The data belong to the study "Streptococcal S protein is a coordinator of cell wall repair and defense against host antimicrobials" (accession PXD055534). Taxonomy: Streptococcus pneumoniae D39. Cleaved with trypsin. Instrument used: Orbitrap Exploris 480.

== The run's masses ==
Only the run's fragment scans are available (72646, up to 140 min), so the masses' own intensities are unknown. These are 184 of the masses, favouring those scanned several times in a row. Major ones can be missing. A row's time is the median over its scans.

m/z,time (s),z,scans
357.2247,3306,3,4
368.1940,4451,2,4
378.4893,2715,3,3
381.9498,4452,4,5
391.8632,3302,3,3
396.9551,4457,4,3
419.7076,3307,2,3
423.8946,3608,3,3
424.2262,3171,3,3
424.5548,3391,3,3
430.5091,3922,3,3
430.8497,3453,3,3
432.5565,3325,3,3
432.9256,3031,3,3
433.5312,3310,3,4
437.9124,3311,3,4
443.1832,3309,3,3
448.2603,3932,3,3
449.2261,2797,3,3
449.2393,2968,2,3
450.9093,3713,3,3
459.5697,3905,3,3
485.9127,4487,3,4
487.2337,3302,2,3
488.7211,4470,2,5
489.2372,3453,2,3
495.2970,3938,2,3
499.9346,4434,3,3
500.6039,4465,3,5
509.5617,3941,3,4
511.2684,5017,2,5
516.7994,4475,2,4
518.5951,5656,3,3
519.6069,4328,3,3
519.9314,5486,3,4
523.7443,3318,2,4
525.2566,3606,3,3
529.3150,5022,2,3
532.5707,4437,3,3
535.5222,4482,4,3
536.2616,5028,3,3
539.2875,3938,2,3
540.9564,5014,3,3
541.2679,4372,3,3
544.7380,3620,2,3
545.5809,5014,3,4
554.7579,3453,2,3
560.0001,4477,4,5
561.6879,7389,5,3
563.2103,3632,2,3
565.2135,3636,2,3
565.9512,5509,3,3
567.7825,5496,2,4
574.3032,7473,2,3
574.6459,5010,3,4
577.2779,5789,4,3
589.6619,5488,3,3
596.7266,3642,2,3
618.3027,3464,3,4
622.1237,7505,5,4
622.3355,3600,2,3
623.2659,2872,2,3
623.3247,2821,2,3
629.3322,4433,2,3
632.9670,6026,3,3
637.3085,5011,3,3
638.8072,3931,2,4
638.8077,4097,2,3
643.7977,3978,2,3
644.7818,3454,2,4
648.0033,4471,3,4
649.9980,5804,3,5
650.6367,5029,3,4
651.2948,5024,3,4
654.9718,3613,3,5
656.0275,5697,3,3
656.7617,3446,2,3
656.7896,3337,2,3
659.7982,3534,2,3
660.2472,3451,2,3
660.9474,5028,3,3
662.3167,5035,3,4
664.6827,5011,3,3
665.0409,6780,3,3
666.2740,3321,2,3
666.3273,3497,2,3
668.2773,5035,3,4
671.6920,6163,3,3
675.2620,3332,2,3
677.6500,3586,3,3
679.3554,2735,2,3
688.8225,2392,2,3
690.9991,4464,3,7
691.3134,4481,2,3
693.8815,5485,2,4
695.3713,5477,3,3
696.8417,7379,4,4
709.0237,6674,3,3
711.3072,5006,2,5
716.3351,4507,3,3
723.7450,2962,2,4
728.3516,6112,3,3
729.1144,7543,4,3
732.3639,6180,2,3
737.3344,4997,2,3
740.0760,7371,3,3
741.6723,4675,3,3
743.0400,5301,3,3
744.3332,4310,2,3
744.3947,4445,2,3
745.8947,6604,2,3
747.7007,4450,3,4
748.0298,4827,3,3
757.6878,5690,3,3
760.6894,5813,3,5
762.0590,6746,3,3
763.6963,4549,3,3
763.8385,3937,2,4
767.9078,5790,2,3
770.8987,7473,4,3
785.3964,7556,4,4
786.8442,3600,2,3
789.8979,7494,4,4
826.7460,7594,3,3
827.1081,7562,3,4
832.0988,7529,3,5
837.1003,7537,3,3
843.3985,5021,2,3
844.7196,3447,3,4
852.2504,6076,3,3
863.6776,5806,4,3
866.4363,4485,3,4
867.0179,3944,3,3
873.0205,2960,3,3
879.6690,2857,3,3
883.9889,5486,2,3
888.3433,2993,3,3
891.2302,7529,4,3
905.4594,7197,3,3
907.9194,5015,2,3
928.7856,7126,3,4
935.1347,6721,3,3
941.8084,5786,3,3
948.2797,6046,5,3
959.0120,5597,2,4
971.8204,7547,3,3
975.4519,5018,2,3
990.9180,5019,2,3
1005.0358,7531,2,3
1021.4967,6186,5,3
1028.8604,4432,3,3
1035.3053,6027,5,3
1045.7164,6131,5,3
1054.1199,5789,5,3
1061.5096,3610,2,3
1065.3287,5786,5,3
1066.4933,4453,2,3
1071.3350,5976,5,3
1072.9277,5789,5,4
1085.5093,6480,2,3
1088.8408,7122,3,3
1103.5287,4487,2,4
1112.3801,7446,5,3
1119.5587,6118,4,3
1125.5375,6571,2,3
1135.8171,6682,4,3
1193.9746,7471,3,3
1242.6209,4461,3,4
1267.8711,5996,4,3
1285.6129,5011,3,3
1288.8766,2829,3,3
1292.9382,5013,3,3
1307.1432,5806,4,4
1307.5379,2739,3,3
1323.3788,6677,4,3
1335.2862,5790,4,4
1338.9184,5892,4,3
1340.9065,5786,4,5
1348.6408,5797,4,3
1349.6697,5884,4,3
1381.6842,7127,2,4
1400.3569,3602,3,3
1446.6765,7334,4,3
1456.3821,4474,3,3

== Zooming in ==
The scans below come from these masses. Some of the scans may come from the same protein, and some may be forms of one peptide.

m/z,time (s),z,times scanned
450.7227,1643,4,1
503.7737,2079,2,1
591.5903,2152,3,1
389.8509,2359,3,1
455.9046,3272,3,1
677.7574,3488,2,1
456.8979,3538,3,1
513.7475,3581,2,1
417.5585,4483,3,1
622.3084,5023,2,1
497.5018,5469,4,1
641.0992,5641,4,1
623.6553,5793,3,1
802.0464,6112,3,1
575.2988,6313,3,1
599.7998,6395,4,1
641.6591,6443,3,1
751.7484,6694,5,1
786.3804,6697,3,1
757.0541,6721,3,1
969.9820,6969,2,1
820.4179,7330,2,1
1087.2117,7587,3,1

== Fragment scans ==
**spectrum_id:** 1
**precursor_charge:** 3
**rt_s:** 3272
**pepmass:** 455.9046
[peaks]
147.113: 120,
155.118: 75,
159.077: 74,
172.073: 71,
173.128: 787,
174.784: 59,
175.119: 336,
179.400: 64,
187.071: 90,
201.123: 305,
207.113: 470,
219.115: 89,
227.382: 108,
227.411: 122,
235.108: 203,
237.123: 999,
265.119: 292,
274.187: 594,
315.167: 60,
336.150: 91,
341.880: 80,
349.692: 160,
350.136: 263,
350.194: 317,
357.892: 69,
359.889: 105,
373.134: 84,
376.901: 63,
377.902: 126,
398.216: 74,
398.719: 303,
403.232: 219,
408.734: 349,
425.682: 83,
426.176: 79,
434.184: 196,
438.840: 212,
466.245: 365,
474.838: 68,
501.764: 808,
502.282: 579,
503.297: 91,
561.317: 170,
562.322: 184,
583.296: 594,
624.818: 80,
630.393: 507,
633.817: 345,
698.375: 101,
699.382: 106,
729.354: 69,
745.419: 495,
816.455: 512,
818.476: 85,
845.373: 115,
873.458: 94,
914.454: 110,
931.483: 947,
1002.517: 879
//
Interpretation: VTYADADKVEVR - 99%
Identified fragments: 159.08 [internal AD-CO], 173.13 [a2], 175.12 [y1], 187.07 [internal AD], 201.12 [b2], 207.11 [internal YA-CO], 235.11 [internal YA], 237.12 [internal TY-CO], 265.12 [internal TY], 274.19 [y2], 315.17 [internal ADK], 350.14 [internal YAD], 373.13 [internal ADAD], 403.23 [y3], 408.73 [y7^2+], 466.25 [y8^2+], 501.76 [y9^2+], 583.30 [y10^2+], 624.82 [y11-H2O^2+], 630.39 [y5], 633.82 [y11^2+], 745.42 [y6], 816.46 [y7], 914.45 [y8-NH3], 931.48 [y8], 1002.52 [y9]

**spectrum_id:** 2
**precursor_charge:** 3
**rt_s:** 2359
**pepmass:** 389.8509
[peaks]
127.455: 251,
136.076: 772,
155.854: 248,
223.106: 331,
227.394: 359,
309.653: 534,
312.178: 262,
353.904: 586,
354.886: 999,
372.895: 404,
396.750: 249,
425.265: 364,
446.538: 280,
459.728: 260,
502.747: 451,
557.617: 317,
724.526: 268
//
Interpretation: YSLADGDRDR - 60%
Identified fragments: 136.08 [Y immonium], 223.11 [a2], 309.65 [y5^2+], 502.75 [y9^2+]

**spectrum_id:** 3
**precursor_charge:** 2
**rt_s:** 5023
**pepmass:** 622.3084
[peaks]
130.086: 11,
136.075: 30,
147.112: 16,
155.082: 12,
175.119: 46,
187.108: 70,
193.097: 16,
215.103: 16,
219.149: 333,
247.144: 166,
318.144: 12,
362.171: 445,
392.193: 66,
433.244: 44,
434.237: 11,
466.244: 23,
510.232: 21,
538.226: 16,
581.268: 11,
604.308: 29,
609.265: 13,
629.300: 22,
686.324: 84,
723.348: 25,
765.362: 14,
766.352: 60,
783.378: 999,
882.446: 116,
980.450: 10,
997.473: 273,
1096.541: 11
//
Interpretation: FVDVPGYGYAR - 99%
Identified fragments: 136.08 [Y immonium], 155.08 [internal PG], 175.12 [y1], 187.11 [internal VD-CO], 215.10 [internal VD], 219.15 [a2], 247.14 [b2], 318.14 [internal PGY], 362.17 [b3], 392.19 [y7^2+], 466.24 [y4], 538.23 [internal PGYGY], 609.27 [internal PGYGYA], 629.30 [y5], 686.32 [y6], 766.35 [y7-NH3], 783.38 [y7], 882.45 [y8], 980.45 [b9-H2O], 997.47 [y9], 1096.54 [y10]

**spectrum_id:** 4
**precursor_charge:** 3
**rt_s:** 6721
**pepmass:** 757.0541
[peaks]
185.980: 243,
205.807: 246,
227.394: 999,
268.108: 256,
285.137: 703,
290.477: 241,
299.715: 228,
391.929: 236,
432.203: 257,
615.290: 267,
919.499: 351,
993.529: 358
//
Interpretation: FHFPVGNVHLDSEQALGFVR - 60%
Identified fragments: 285.14 [b2], 432.20 [b3], 919.50 [y8]

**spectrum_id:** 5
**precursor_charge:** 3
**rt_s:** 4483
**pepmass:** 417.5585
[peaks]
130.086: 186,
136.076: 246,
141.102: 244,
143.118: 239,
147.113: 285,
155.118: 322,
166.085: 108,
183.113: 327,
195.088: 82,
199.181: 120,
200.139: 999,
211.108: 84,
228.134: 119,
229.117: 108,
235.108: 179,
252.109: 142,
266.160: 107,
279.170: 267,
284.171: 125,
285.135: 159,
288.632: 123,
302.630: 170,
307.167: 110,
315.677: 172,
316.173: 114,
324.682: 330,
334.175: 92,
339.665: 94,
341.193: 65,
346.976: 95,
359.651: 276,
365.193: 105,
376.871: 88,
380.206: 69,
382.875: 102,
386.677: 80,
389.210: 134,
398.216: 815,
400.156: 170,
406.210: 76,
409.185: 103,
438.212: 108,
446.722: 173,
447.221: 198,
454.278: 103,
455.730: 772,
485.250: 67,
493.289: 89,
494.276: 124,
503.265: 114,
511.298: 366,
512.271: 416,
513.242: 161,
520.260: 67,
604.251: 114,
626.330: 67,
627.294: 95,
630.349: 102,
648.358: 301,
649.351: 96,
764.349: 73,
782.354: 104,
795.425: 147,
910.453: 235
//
Interpretation: NLIDFHINHK - 99%
Identified fragments: 130.09 [y1-NH3], 147.11 [y1], 200.14 [a2], 211.11 [b2-NH3], 228.13 [b2], 229.12 [internal ID], 252.11 [internal NH], 266.16 [y2-H2O], 284.17 [y2], 285.14 [internal FH], 324.68 [y5^2+], 365.19 [internal HIN], 380.21 [y3-H2O], 398.22 [y3], 446.72 [y7-H2O^2+], 447.22 [y7-NH3^2+], 455.73 [y7^2+], 493.29 [y4-H2O], 494.28 [y4-NH3], 503.27 [y8-H2O^2+], 511.30 [y4], 512.27 [y8^2+], 513.24 [internal IDFH], 648.36 [y5], 795.43 [y6], 910.45 [y7]

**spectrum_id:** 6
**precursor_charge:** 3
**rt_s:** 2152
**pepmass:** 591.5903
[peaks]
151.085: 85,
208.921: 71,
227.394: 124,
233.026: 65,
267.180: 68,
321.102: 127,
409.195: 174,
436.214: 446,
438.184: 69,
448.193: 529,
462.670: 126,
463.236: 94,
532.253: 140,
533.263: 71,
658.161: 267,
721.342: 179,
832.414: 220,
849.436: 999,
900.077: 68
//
Interpretation: no peptide assigned

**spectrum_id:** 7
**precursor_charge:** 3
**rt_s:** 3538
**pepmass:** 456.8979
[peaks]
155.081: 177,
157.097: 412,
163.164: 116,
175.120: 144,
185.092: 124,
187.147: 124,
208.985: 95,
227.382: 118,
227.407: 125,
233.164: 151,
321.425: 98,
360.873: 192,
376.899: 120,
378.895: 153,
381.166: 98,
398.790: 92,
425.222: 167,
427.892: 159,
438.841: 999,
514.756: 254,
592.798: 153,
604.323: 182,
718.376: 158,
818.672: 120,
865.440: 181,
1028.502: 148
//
Interpretation: SPGVYFNDKVDK - 90%
Identified fragments: 157.10 [a2], 185.09 [b2], 514.76 [y8^2+], 592.80 [y10^2+], 604.32 [y5], 718.38 [y6], 865.44 [y7], 1028.50 [y8]

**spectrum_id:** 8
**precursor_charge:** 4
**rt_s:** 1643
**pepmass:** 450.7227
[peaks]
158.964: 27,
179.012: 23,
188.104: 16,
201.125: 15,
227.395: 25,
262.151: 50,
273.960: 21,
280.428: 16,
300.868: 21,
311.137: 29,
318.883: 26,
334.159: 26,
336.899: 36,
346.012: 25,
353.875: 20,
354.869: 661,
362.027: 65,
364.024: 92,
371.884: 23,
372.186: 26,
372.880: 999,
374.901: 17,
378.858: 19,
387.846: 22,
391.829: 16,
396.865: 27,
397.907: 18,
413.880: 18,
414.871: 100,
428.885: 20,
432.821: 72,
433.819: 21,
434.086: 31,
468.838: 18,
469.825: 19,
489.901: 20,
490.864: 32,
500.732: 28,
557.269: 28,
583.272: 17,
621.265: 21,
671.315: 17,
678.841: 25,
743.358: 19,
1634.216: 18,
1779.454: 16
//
Interpretation: NTVEKDIHKNPM(ox)DSR - 90%
Identified fragments: 188.10 [a2], 262.15 [y2], 311.14 [y5^2+], 334.16 [y8^3+], 500.73 [y8^2+], 557.27 [y9^2+], 621.27 [y5], 671.32 [y6-CH4SO], 678.84 [y11^2+], 743.36 [y12^2+]

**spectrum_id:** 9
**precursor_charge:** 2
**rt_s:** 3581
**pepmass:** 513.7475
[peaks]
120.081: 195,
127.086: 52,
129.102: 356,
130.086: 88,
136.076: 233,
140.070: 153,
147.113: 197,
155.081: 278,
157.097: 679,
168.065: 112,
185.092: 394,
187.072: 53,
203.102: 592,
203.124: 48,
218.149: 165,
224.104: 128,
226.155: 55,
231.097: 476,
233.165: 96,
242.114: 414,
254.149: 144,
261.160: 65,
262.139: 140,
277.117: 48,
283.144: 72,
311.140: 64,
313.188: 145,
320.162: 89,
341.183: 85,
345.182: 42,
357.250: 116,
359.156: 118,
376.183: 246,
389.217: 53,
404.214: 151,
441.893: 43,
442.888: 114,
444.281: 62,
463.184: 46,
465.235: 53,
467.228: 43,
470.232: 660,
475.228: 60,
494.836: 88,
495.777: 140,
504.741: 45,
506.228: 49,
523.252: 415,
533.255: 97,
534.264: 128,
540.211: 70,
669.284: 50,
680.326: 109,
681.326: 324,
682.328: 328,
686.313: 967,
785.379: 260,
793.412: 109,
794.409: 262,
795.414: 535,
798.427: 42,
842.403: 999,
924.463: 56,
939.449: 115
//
Against scan 7, this peptide measures about 342.19 Da lighter. The peaks in common include that scan's b2. Moved by the same mass: that scan's y5 to 262.14 (y2 here), y6 to 376.18 (y3 here), y7 to 523.25 (y4 here), y8 to 686.31 (y5 here).
Interpretation: SPGVYFNDK - 99%
Identified fragments: 120.08 [F immonium], 127.09 [internal PG-CO], 129.10 [y1-H2O], 130.09 [y1-NH3], 136.08 [Y immonium], 147.11 [y1], 155.08 [internal PG], 157.10 [a2], 185.09 [b2], 224.10 [b3-H2O], 242.11 [b3], 254.15 [internal PGV], 262.14 [y2], 283.14 [internal YF-CO], 311.14 [internal YF], 313.19 [a4], 320.16 [internal GVY], 341.18 [b4], 359.16 [y3-NH3], 376.18 [y3], 467.23 [internal GVYF], 470.23 [y8^2+], 504.74 [parent-H2O^2+], 506.23 [y4-NH3], 523.25 [y4], 540.21 [internal YFND], 669.28 [y5-NH3], 686.31 [y5], 785.38 [y6], 842.40 [y7], 939.45 [y8]
Further peaks fit a co-eluting peptide: TELFEGEAK/2 at m/z 512.25, with 218.15 [y2], 231.10 [b2], 404.21 [y4], 533.26 [y5], 680.33 [y6], 793.41 [y7]

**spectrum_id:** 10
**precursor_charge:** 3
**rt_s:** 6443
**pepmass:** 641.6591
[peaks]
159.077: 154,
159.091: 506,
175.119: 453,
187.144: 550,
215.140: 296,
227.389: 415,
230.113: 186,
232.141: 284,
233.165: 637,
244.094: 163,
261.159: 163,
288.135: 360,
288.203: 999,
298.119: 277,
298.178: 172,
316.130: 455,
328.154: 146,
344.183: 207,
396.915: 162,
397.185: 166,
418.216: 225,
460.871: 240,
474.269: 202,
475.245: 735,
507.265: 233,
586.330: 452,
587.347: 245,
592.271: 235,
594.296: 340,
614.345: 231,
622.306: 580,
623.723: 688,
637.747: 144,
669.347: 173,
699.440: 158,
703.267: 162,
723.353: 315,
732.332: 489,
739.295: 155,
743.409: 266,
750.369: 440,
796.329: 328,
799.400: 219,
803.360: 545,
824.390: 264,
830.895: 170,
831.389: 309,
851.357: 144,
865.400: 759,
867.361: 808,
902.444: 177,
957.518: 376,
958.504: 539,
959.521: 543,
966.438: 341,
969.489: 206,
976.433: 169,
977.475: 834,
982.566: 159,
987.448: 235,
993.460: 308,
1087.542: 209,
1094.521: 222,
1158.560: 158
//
Interpretation: LTTLEVTATQDQFGWGR - 99%
Identified fragments: 159.09 [W immonium], 175.12 [y1], 187.14 [a2], 215.14 [b2], 232.14 [y2], 298.18 [b3-H2O], 344.18 [internal TLE], 418.22 [y3], 475.25 [y4], 622.31 [y5], 750.37 [y6], 865.40 [y7], 976.43 [y8-NH3], 993.46 [y8], 1094.52 [y9]

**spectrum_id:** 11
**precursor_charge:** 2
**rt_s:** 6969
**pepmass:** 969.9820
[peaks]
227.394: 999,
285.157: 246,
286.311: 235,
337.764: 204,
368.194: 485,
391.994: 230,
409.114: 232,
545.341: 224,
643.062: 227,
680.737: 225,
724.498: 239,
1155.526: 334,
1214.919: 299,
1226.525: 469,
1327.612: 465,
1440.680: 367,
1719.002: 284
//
Interpretation: NVATILTAETDNPFGYGR - 90%
Identified fragments: 285.16 [b3], 368.19 [b4-H2O], 1155.53 [y10], 1226.53 [y11], 1327.61 [y12], 1440.68 [y13]

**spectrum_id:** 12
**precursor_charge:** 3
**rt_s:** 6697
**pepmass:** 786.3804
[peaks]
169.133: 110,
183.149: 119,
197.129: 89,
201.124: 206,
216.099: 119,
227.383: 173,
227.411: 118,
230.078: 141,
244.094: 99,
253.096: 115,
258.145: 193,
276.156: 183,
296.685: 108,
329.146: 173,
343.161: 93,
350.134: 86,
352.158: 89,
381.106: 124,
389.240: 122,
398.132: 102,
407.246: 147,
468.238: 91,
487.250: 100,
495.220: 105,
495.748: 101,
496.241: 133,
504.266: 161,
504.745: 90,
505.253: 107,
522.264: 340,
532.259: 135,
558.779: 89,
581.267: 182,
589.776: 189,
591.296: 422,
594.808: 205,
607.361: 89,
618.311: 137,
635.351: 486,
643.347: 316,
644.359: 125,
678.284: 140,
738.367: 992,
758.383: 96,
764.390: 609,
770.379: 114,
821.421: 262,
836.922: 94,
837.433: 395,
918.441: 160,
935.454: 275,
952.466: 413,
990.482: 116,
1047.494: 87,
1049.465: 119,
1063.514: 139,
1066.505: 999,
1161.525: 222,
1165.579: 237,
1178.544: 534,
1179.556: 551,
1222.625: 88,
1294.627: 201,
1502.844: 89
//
Interpretation: GLVHDIEGNQDINDVFSDIEK - 99%
Identified fragments: 216.10 [internal QD-CO], 230.08 [internal ND], 244.09 [internal QD], 258.15 [y2-H2O], 276.16 [y2], 329.15 [internal NDV], 343.16 [internal DIN], 350.13 [internal FSD], 389.24 [y3], 407.25 [b4], 468.24 [b9^2+], 487.25 [y4-NH3], 495.22 [internal HDIE], 504.27 [y4], 522.26 [b5], 532.26 [b10^2+], 581.27 [b11-NH3^2+], 589.78 [b11^2+], 591.30 [y5], 607.36 [a6], 635.35 [b6], 738.37 [y6], 764.39 [b7], 821.42 [b8], 837.43 [y7], 918.44 [y16^2+], 935.45 [b9], 952.47 [y8], 1049.47 [y9-NH3], 1063.51 [b10], 1066.51 [y9], 1161.53 [b11-NH3], 1178.54 [b11], 1179.56 [b11 iso1], 1294.63 [y11]

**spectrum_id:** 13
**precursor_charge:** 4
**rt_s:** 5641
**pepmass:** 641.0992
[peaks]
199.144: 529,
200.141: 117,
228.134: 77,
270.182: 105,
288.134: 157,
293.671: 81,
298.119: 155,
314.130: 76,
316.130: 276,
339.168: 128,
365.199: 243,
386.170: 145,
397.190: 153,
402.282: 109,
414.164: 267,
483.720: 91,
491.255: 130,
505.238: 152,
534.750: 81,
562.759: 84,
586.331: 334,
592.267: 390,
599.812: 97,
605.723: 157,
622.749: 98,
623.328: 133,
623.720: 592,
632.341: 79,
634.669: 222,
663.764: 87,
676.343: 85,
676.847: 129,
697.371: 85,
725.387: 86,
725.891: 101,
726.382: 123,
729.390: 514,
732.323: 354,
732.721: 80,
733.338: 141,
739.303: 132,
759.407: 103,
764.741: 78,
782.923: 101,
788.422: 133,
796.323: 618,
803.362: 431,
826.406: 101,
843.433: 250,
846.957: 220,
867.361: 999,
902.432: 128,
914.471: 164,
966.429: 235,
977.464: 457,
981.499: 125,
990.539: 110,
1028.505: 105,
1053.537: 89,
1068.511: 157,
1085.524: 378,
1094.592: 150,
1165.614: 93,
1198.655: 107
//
Interpretation: VVAPTDPDRVVTIIGNANPDDKVR - 90%
Identified fragments: 199.14 [b2], 270.18 [b3], 365.20 [y6^2+], 402.28 [y3], 534.75 [y10-NH3^2+], 599.81 [y11^2+], 632.34 [y5], 729.39 [y6], 764.74 [y21^3+], 788.42 [y22^3+], 826.41 [y7-NH3], 843.43 [y7], 914.47 [y8], 1028.51 [y9], 1068.51 [y10-NH3], 1085.52 [y10]

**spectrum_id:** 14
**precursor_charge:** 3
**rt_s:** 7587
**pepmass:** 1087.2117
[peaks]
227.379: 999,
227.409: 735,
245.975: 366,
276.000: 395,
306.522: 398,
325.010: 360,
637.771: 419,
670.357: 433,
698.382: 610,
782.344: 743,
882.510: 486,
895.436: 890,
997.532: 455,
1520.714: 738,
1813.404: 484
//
Interpretation: RAEDILALDVQDLTSVTDYFVITSSMNSR - 90%
Identified fragments: 670.36 [b12^2+], 698.38 [b6], 782.34 [y7], 882.51 [b8], 895.44 [y8], 997.53 [b9], 1520.71 [y13]

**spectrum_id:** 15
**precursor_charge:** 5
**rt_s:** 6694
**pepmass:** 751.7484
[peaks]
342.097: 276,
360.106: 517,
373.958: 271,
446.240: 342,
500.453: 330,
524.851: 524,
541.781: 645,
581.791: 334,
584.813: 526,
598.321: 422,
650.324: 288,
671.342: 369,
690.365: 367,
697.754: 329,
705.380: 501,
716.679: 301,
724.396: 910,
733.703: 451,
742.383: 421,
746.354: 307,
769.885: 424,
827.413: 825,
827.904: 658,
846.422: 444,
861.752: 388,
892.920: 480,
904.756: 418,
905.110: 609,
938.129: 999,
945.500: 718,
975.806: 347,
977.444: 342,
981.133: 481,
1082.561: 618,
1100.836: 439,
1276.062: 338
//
Interpretation: VLDEDDQEVELRDLDEGMDEDVIHVDDLEKAR - 90%
Identified fragments: 360.11 [internal DED], 541.78 [y9^2+], 598.32 [y10^2+], 705.38 [y12^2+], 769.89 [y13^2+], 827.41 [y14^2+], 846.42 [y7], 861.75 [y22^3+], 892.92 [b15^2+], 904.76 [y23^3+], 945.50 [y8], 977.44 [b17-NH3^2+], 1082.56 [y9]

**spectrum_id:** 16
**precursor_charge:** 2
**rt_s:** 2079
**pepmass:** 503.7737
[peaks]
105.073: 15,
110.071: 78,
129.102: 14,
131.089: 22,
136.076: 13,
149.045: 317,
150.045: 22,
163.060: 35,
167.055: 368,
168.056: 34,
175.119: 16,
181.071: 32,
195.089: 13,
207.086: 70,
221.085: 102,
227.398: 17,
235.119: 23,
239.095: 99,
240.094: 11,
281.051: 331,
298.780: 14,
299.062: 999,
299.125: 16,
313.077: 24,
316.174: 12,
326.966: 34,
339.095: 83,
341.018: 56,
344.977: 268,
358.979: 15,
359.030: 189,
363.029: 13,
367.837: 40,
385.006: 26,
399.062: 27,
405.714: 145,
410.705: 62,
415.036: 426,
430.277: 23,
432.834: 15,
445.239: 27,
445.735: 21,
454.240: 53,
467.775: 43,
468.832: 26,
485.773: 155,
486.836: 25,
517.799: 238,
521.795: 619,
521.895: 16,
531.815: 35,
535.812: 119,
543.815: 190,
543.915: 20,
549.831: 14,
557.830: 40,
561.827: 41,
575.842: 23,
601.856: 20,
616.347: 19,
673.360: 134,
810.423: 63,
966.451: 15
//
Interpretation: VPHGADGVVR - 90%
Identified fragments: 110.07 [H immonium], 175.12 [y1], 316.17 [b3-H2O], 405.71 [y8^2+], 430.28 [y4], 445.24 [y9-H2O^2+], 454.24 [y9^2+], 616.35 [y6], 673.36 [y7], 810.42 [y8]

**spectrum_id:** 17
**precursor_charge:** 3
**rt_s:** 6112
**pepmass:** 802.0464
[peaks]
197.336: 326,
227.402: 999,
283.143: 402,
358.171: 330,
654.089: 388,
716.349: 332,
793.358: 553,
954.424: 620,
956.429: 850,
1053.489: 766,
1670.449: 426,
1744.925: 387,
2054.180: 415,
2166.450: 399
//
Interpretation: HQGVNQEYPANIVDYMDVSPK - 60%
Identified fragments: 283.14 [internal PAN], 716.35 [y13-NH3^2+], 793.36 [b7], 954.42 [y8], 956.43 [b8], 1053.49 [b9]

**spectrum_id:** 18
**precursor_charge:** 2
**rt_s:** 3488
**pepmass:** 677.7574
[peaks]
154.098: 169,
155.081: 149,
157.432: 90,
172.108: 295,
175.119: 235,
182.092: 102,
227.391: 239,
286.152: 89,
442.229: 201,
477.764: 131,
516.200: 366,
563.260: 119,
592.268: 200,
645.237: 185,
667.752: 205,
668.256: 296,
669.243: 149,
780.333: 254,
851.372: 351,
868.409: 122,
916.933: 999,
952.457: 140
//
Interpretation: no peptide assigned

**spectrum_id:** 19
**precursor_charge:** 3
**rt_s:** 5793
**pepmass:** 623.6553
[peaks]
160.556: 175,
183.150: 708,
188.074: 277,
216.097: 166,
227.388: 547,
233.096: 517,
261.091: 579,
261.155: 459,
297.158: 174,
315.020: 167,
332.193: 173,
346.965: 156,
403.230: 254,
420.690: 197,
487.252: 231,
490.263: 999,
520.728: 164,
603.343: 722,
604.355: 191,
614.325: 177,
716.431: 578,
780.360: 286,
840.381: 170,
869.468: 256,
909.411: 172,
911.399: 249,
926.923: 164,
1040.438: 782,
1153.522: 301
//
Interpretation: MELNTHNAEILLSAANK - 99%
Identified fragments: 216.10 [internal NT], 233.10 [a2], 261.09 [b2], 261.16 [y2], 332.19 [y3], 403.23 [y4], 420.69 [b7^2+], 490.26 [y5], 520.73 [b9^2+], 603.34 [y6], 716.43 [y7], 840.38 [b7], 869.47 [y16^2+], 911.40 [b8], 1040.44 [b9], 1153.52 [b10]

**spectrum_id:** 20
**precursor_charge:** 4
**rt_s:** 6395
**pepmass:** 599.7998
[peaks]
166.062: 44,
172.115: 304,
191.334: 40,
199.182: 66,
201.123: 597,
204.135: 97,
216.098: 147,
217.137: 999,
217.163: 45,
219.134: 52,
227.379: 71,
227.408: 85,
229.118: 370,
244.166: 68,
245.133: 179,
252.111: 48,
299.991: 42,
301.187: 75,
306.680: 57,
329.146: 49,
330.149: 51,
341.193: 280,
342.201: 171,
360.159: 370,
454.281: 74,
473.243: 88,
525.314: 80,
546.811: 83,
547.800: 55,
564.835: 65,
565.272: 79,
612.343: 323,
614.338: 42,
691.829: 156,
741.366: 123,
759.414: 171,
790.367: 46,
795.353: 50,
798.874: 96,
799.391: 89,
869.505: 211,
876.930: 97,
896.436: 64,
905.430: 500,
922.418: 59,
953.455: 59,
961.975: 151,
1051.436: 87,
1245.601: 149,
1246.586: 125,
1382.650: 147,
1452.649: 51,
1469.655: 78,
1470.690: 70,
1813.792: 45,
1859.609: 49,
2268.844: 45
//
Interpretation: MIDLLGGVDVHNDQEFSALHGK picked at isotope +1 - 50%; else MIDLLGGVDVHNDQEFSAIHGK picked at isotope +1 - 50%
Identified fragments, taking the likeliest candidate: 201.12 [internal ID-CO], 204.14 [y2], 217.14 [a2], 229.12 [internal ID], 245.13 [b2], 252.11 [internal HN], 306.68 [y6^2+], 329.15 [internal GGVD], 341.19 [y3], 342.20 [internal IDL], 360.16 [b3], 454.28 [y4], 473.24 [b4], 525.31 [y5], 612.34 [y6], 691.83 [y12^2+], 741.37 [y13^2+], 759.41 [y7], 790.37 [y14-NH3^2+], 798.87 [y14^2+], 876.93 [y16^2+], 896.44 [y17-H2O^2+], 905.43 [y17^2+], 953.46 [y18-NH3^2+], 961.98 [y18^2+], 1245.60 [y11], 1382.65 [y12]

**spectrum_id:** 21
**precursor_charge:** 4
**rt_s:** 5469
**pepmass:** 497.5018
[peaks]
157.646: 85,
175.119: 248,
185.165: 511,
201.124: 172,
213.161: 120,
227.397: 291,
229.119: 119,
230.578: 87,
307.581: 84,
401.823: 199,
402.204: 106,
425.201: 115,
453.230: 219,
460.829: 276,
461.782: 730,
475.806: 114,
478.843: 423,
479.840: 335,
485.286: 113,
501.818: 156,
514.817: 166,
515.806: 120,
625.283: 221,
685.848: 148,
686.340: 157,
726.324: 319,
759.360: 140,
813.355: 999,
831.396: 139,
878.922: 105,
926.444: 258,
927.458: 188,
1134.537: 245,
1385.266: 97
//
Interpretation: IVEQFHVAHISTGDMFR - 99%
Identified fragments: 175.12 [y1], 185.17 [a2], 201.12 [internal IS], 213.16 [b2], 229.12 [internal VE], 453.23 [y3], 625.28 [y5], 685.85 [y12^2+], 726.32 [y6], 759.36 [y13^2+], 813.36 [y7], 878.92 [y15-H2O^2+], 926.44 [y8], 1134.54 [y10]

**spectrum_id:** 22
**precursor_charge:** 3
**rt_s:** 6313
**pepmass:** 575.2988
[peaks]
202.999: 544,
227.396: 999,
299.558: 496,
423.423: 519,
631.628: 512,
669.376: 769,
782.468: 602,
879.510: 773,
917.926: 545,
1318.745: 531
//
Interpretation: IHDASYSAPIFVTFR - 60%
Identified fragments: 669.38 [y5], 782.47 [y6], 879.51 [y7]

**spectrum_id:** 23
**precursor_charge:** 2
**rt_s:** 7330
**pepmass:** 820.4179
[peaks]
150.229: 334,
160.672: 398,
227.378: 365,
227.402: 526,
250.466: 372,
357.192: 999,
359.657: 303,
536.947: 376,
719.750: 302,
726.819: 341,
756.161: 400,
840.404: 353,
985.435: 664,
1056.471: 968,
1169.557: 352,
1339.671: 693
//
Interpretation: IWGLLAYQEDFQR picked at isotope +1 - 90%
Identified fragments: 357.19 [b3], 985.44 [y7], 1056.47 [y8], 1169.56 [y9], 1339.67 [y11]

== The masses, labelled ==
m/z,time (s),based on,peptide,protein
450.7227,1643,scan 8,NTVEKDIHKNPM(ox)DSR,rpoB
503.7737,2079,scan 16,VPHGADGVVR,rpoB
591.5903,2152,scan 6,unlabelled,-
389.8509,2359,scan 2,YSLADGDRDR (uncertain),"cps2A, if the peptide is right"
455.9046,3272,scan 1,VTYADADKVEVR,rpoB
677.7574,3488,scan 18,unlabelled,-
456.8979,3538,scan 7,SPGVYFNDKVDK,rpoB
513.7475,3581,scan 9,SPGVYFNDK,rpoB
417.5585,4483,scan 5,NLIDFHINHK,glmU
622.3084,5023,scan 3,FVDVPGYGYAR,engB
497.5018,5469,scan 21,IVEQFHVAHISTGDMFR,adk
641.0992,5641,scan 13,VVAPTDPDRVVTIIGNANPDDKVR,rpoB
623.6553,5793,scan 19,MELNTHNAEILLSAANK,engB
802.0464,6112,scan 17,HQGVNQEYPANIVDYMDVSPK (uncertain),"rpoB, if the peptide is right"
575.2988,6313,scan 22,IHDASYSAPIFVTFR (uncertain),"rpoB, if the peptide is right"
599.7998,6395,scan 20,MIDLLGGVDVHNDQEFSALHGK picked at isotope +1 (I or L uncertain),cps2A
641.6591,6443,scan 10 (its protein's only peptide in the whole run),LTTLEVTATQDQFGWGR,S1 motif domain-containing protein (A0A0H2ZLJ5) (rests on one peptide)
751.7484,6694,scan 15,VLDEDDQEVELRDLDEGMDEDVIHVDDLEKAR,rpoB
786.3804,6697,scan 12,GLVHDIEGNQDINDVFSDIEK,adk
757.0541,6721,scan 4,FHFPVGNVHLDSEQALGFVR (uncertain),"cps2A, if the peptide is right"
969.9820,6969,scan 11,NVATILTAETDNPFGYGR,glmU
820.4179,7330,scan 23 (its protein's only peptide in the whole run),IWGLLAYQEDFQR picked at isotope +1,S1 motif domain-containing protein (A0A0H2ZLJ5) (rests on one peptide)
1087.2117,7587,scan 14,RAEDILALDVQDLTSVTDYFVITSSMNSR,rsfS

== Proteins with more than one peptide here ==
- Scans 1, 7, 8, 9, 13, 15 and 16: 7 peptides of DNA-directed RNA polymerase subunit beta (rpoB, Q04IK6). These scans cover residues 141-152, 219-233, 355-378, 686-697, 875-884 and 1140-1171 of its 1203 residues. Scans 17 and 22 may belong here too.
- Scans 3 and 19: 2 peptides of Probable GTP-binding protein EngB (engB, Q04JI0). These scans cover residues 1-17 and 75-85 of its 195 residues.
- Scans 5 and 11: 2 peptides of Bifunctional protein GlmU (glmU, Q04KU2). These scans cover residues 113-140 of its 459 residues.
- Scans 10 and 23: 2 peptides of S1 motif domain-containing protein (SPD_0836, A0A0H2ZLJ5). These scans cover residues 72-88 and 142-154 of its 297 residues.
- Scans 12 and 21: 2 peptides of Adenylate kinase (adk, Q04ML5). These scans cover residues 20-36 and 186-206 of its 212 residues.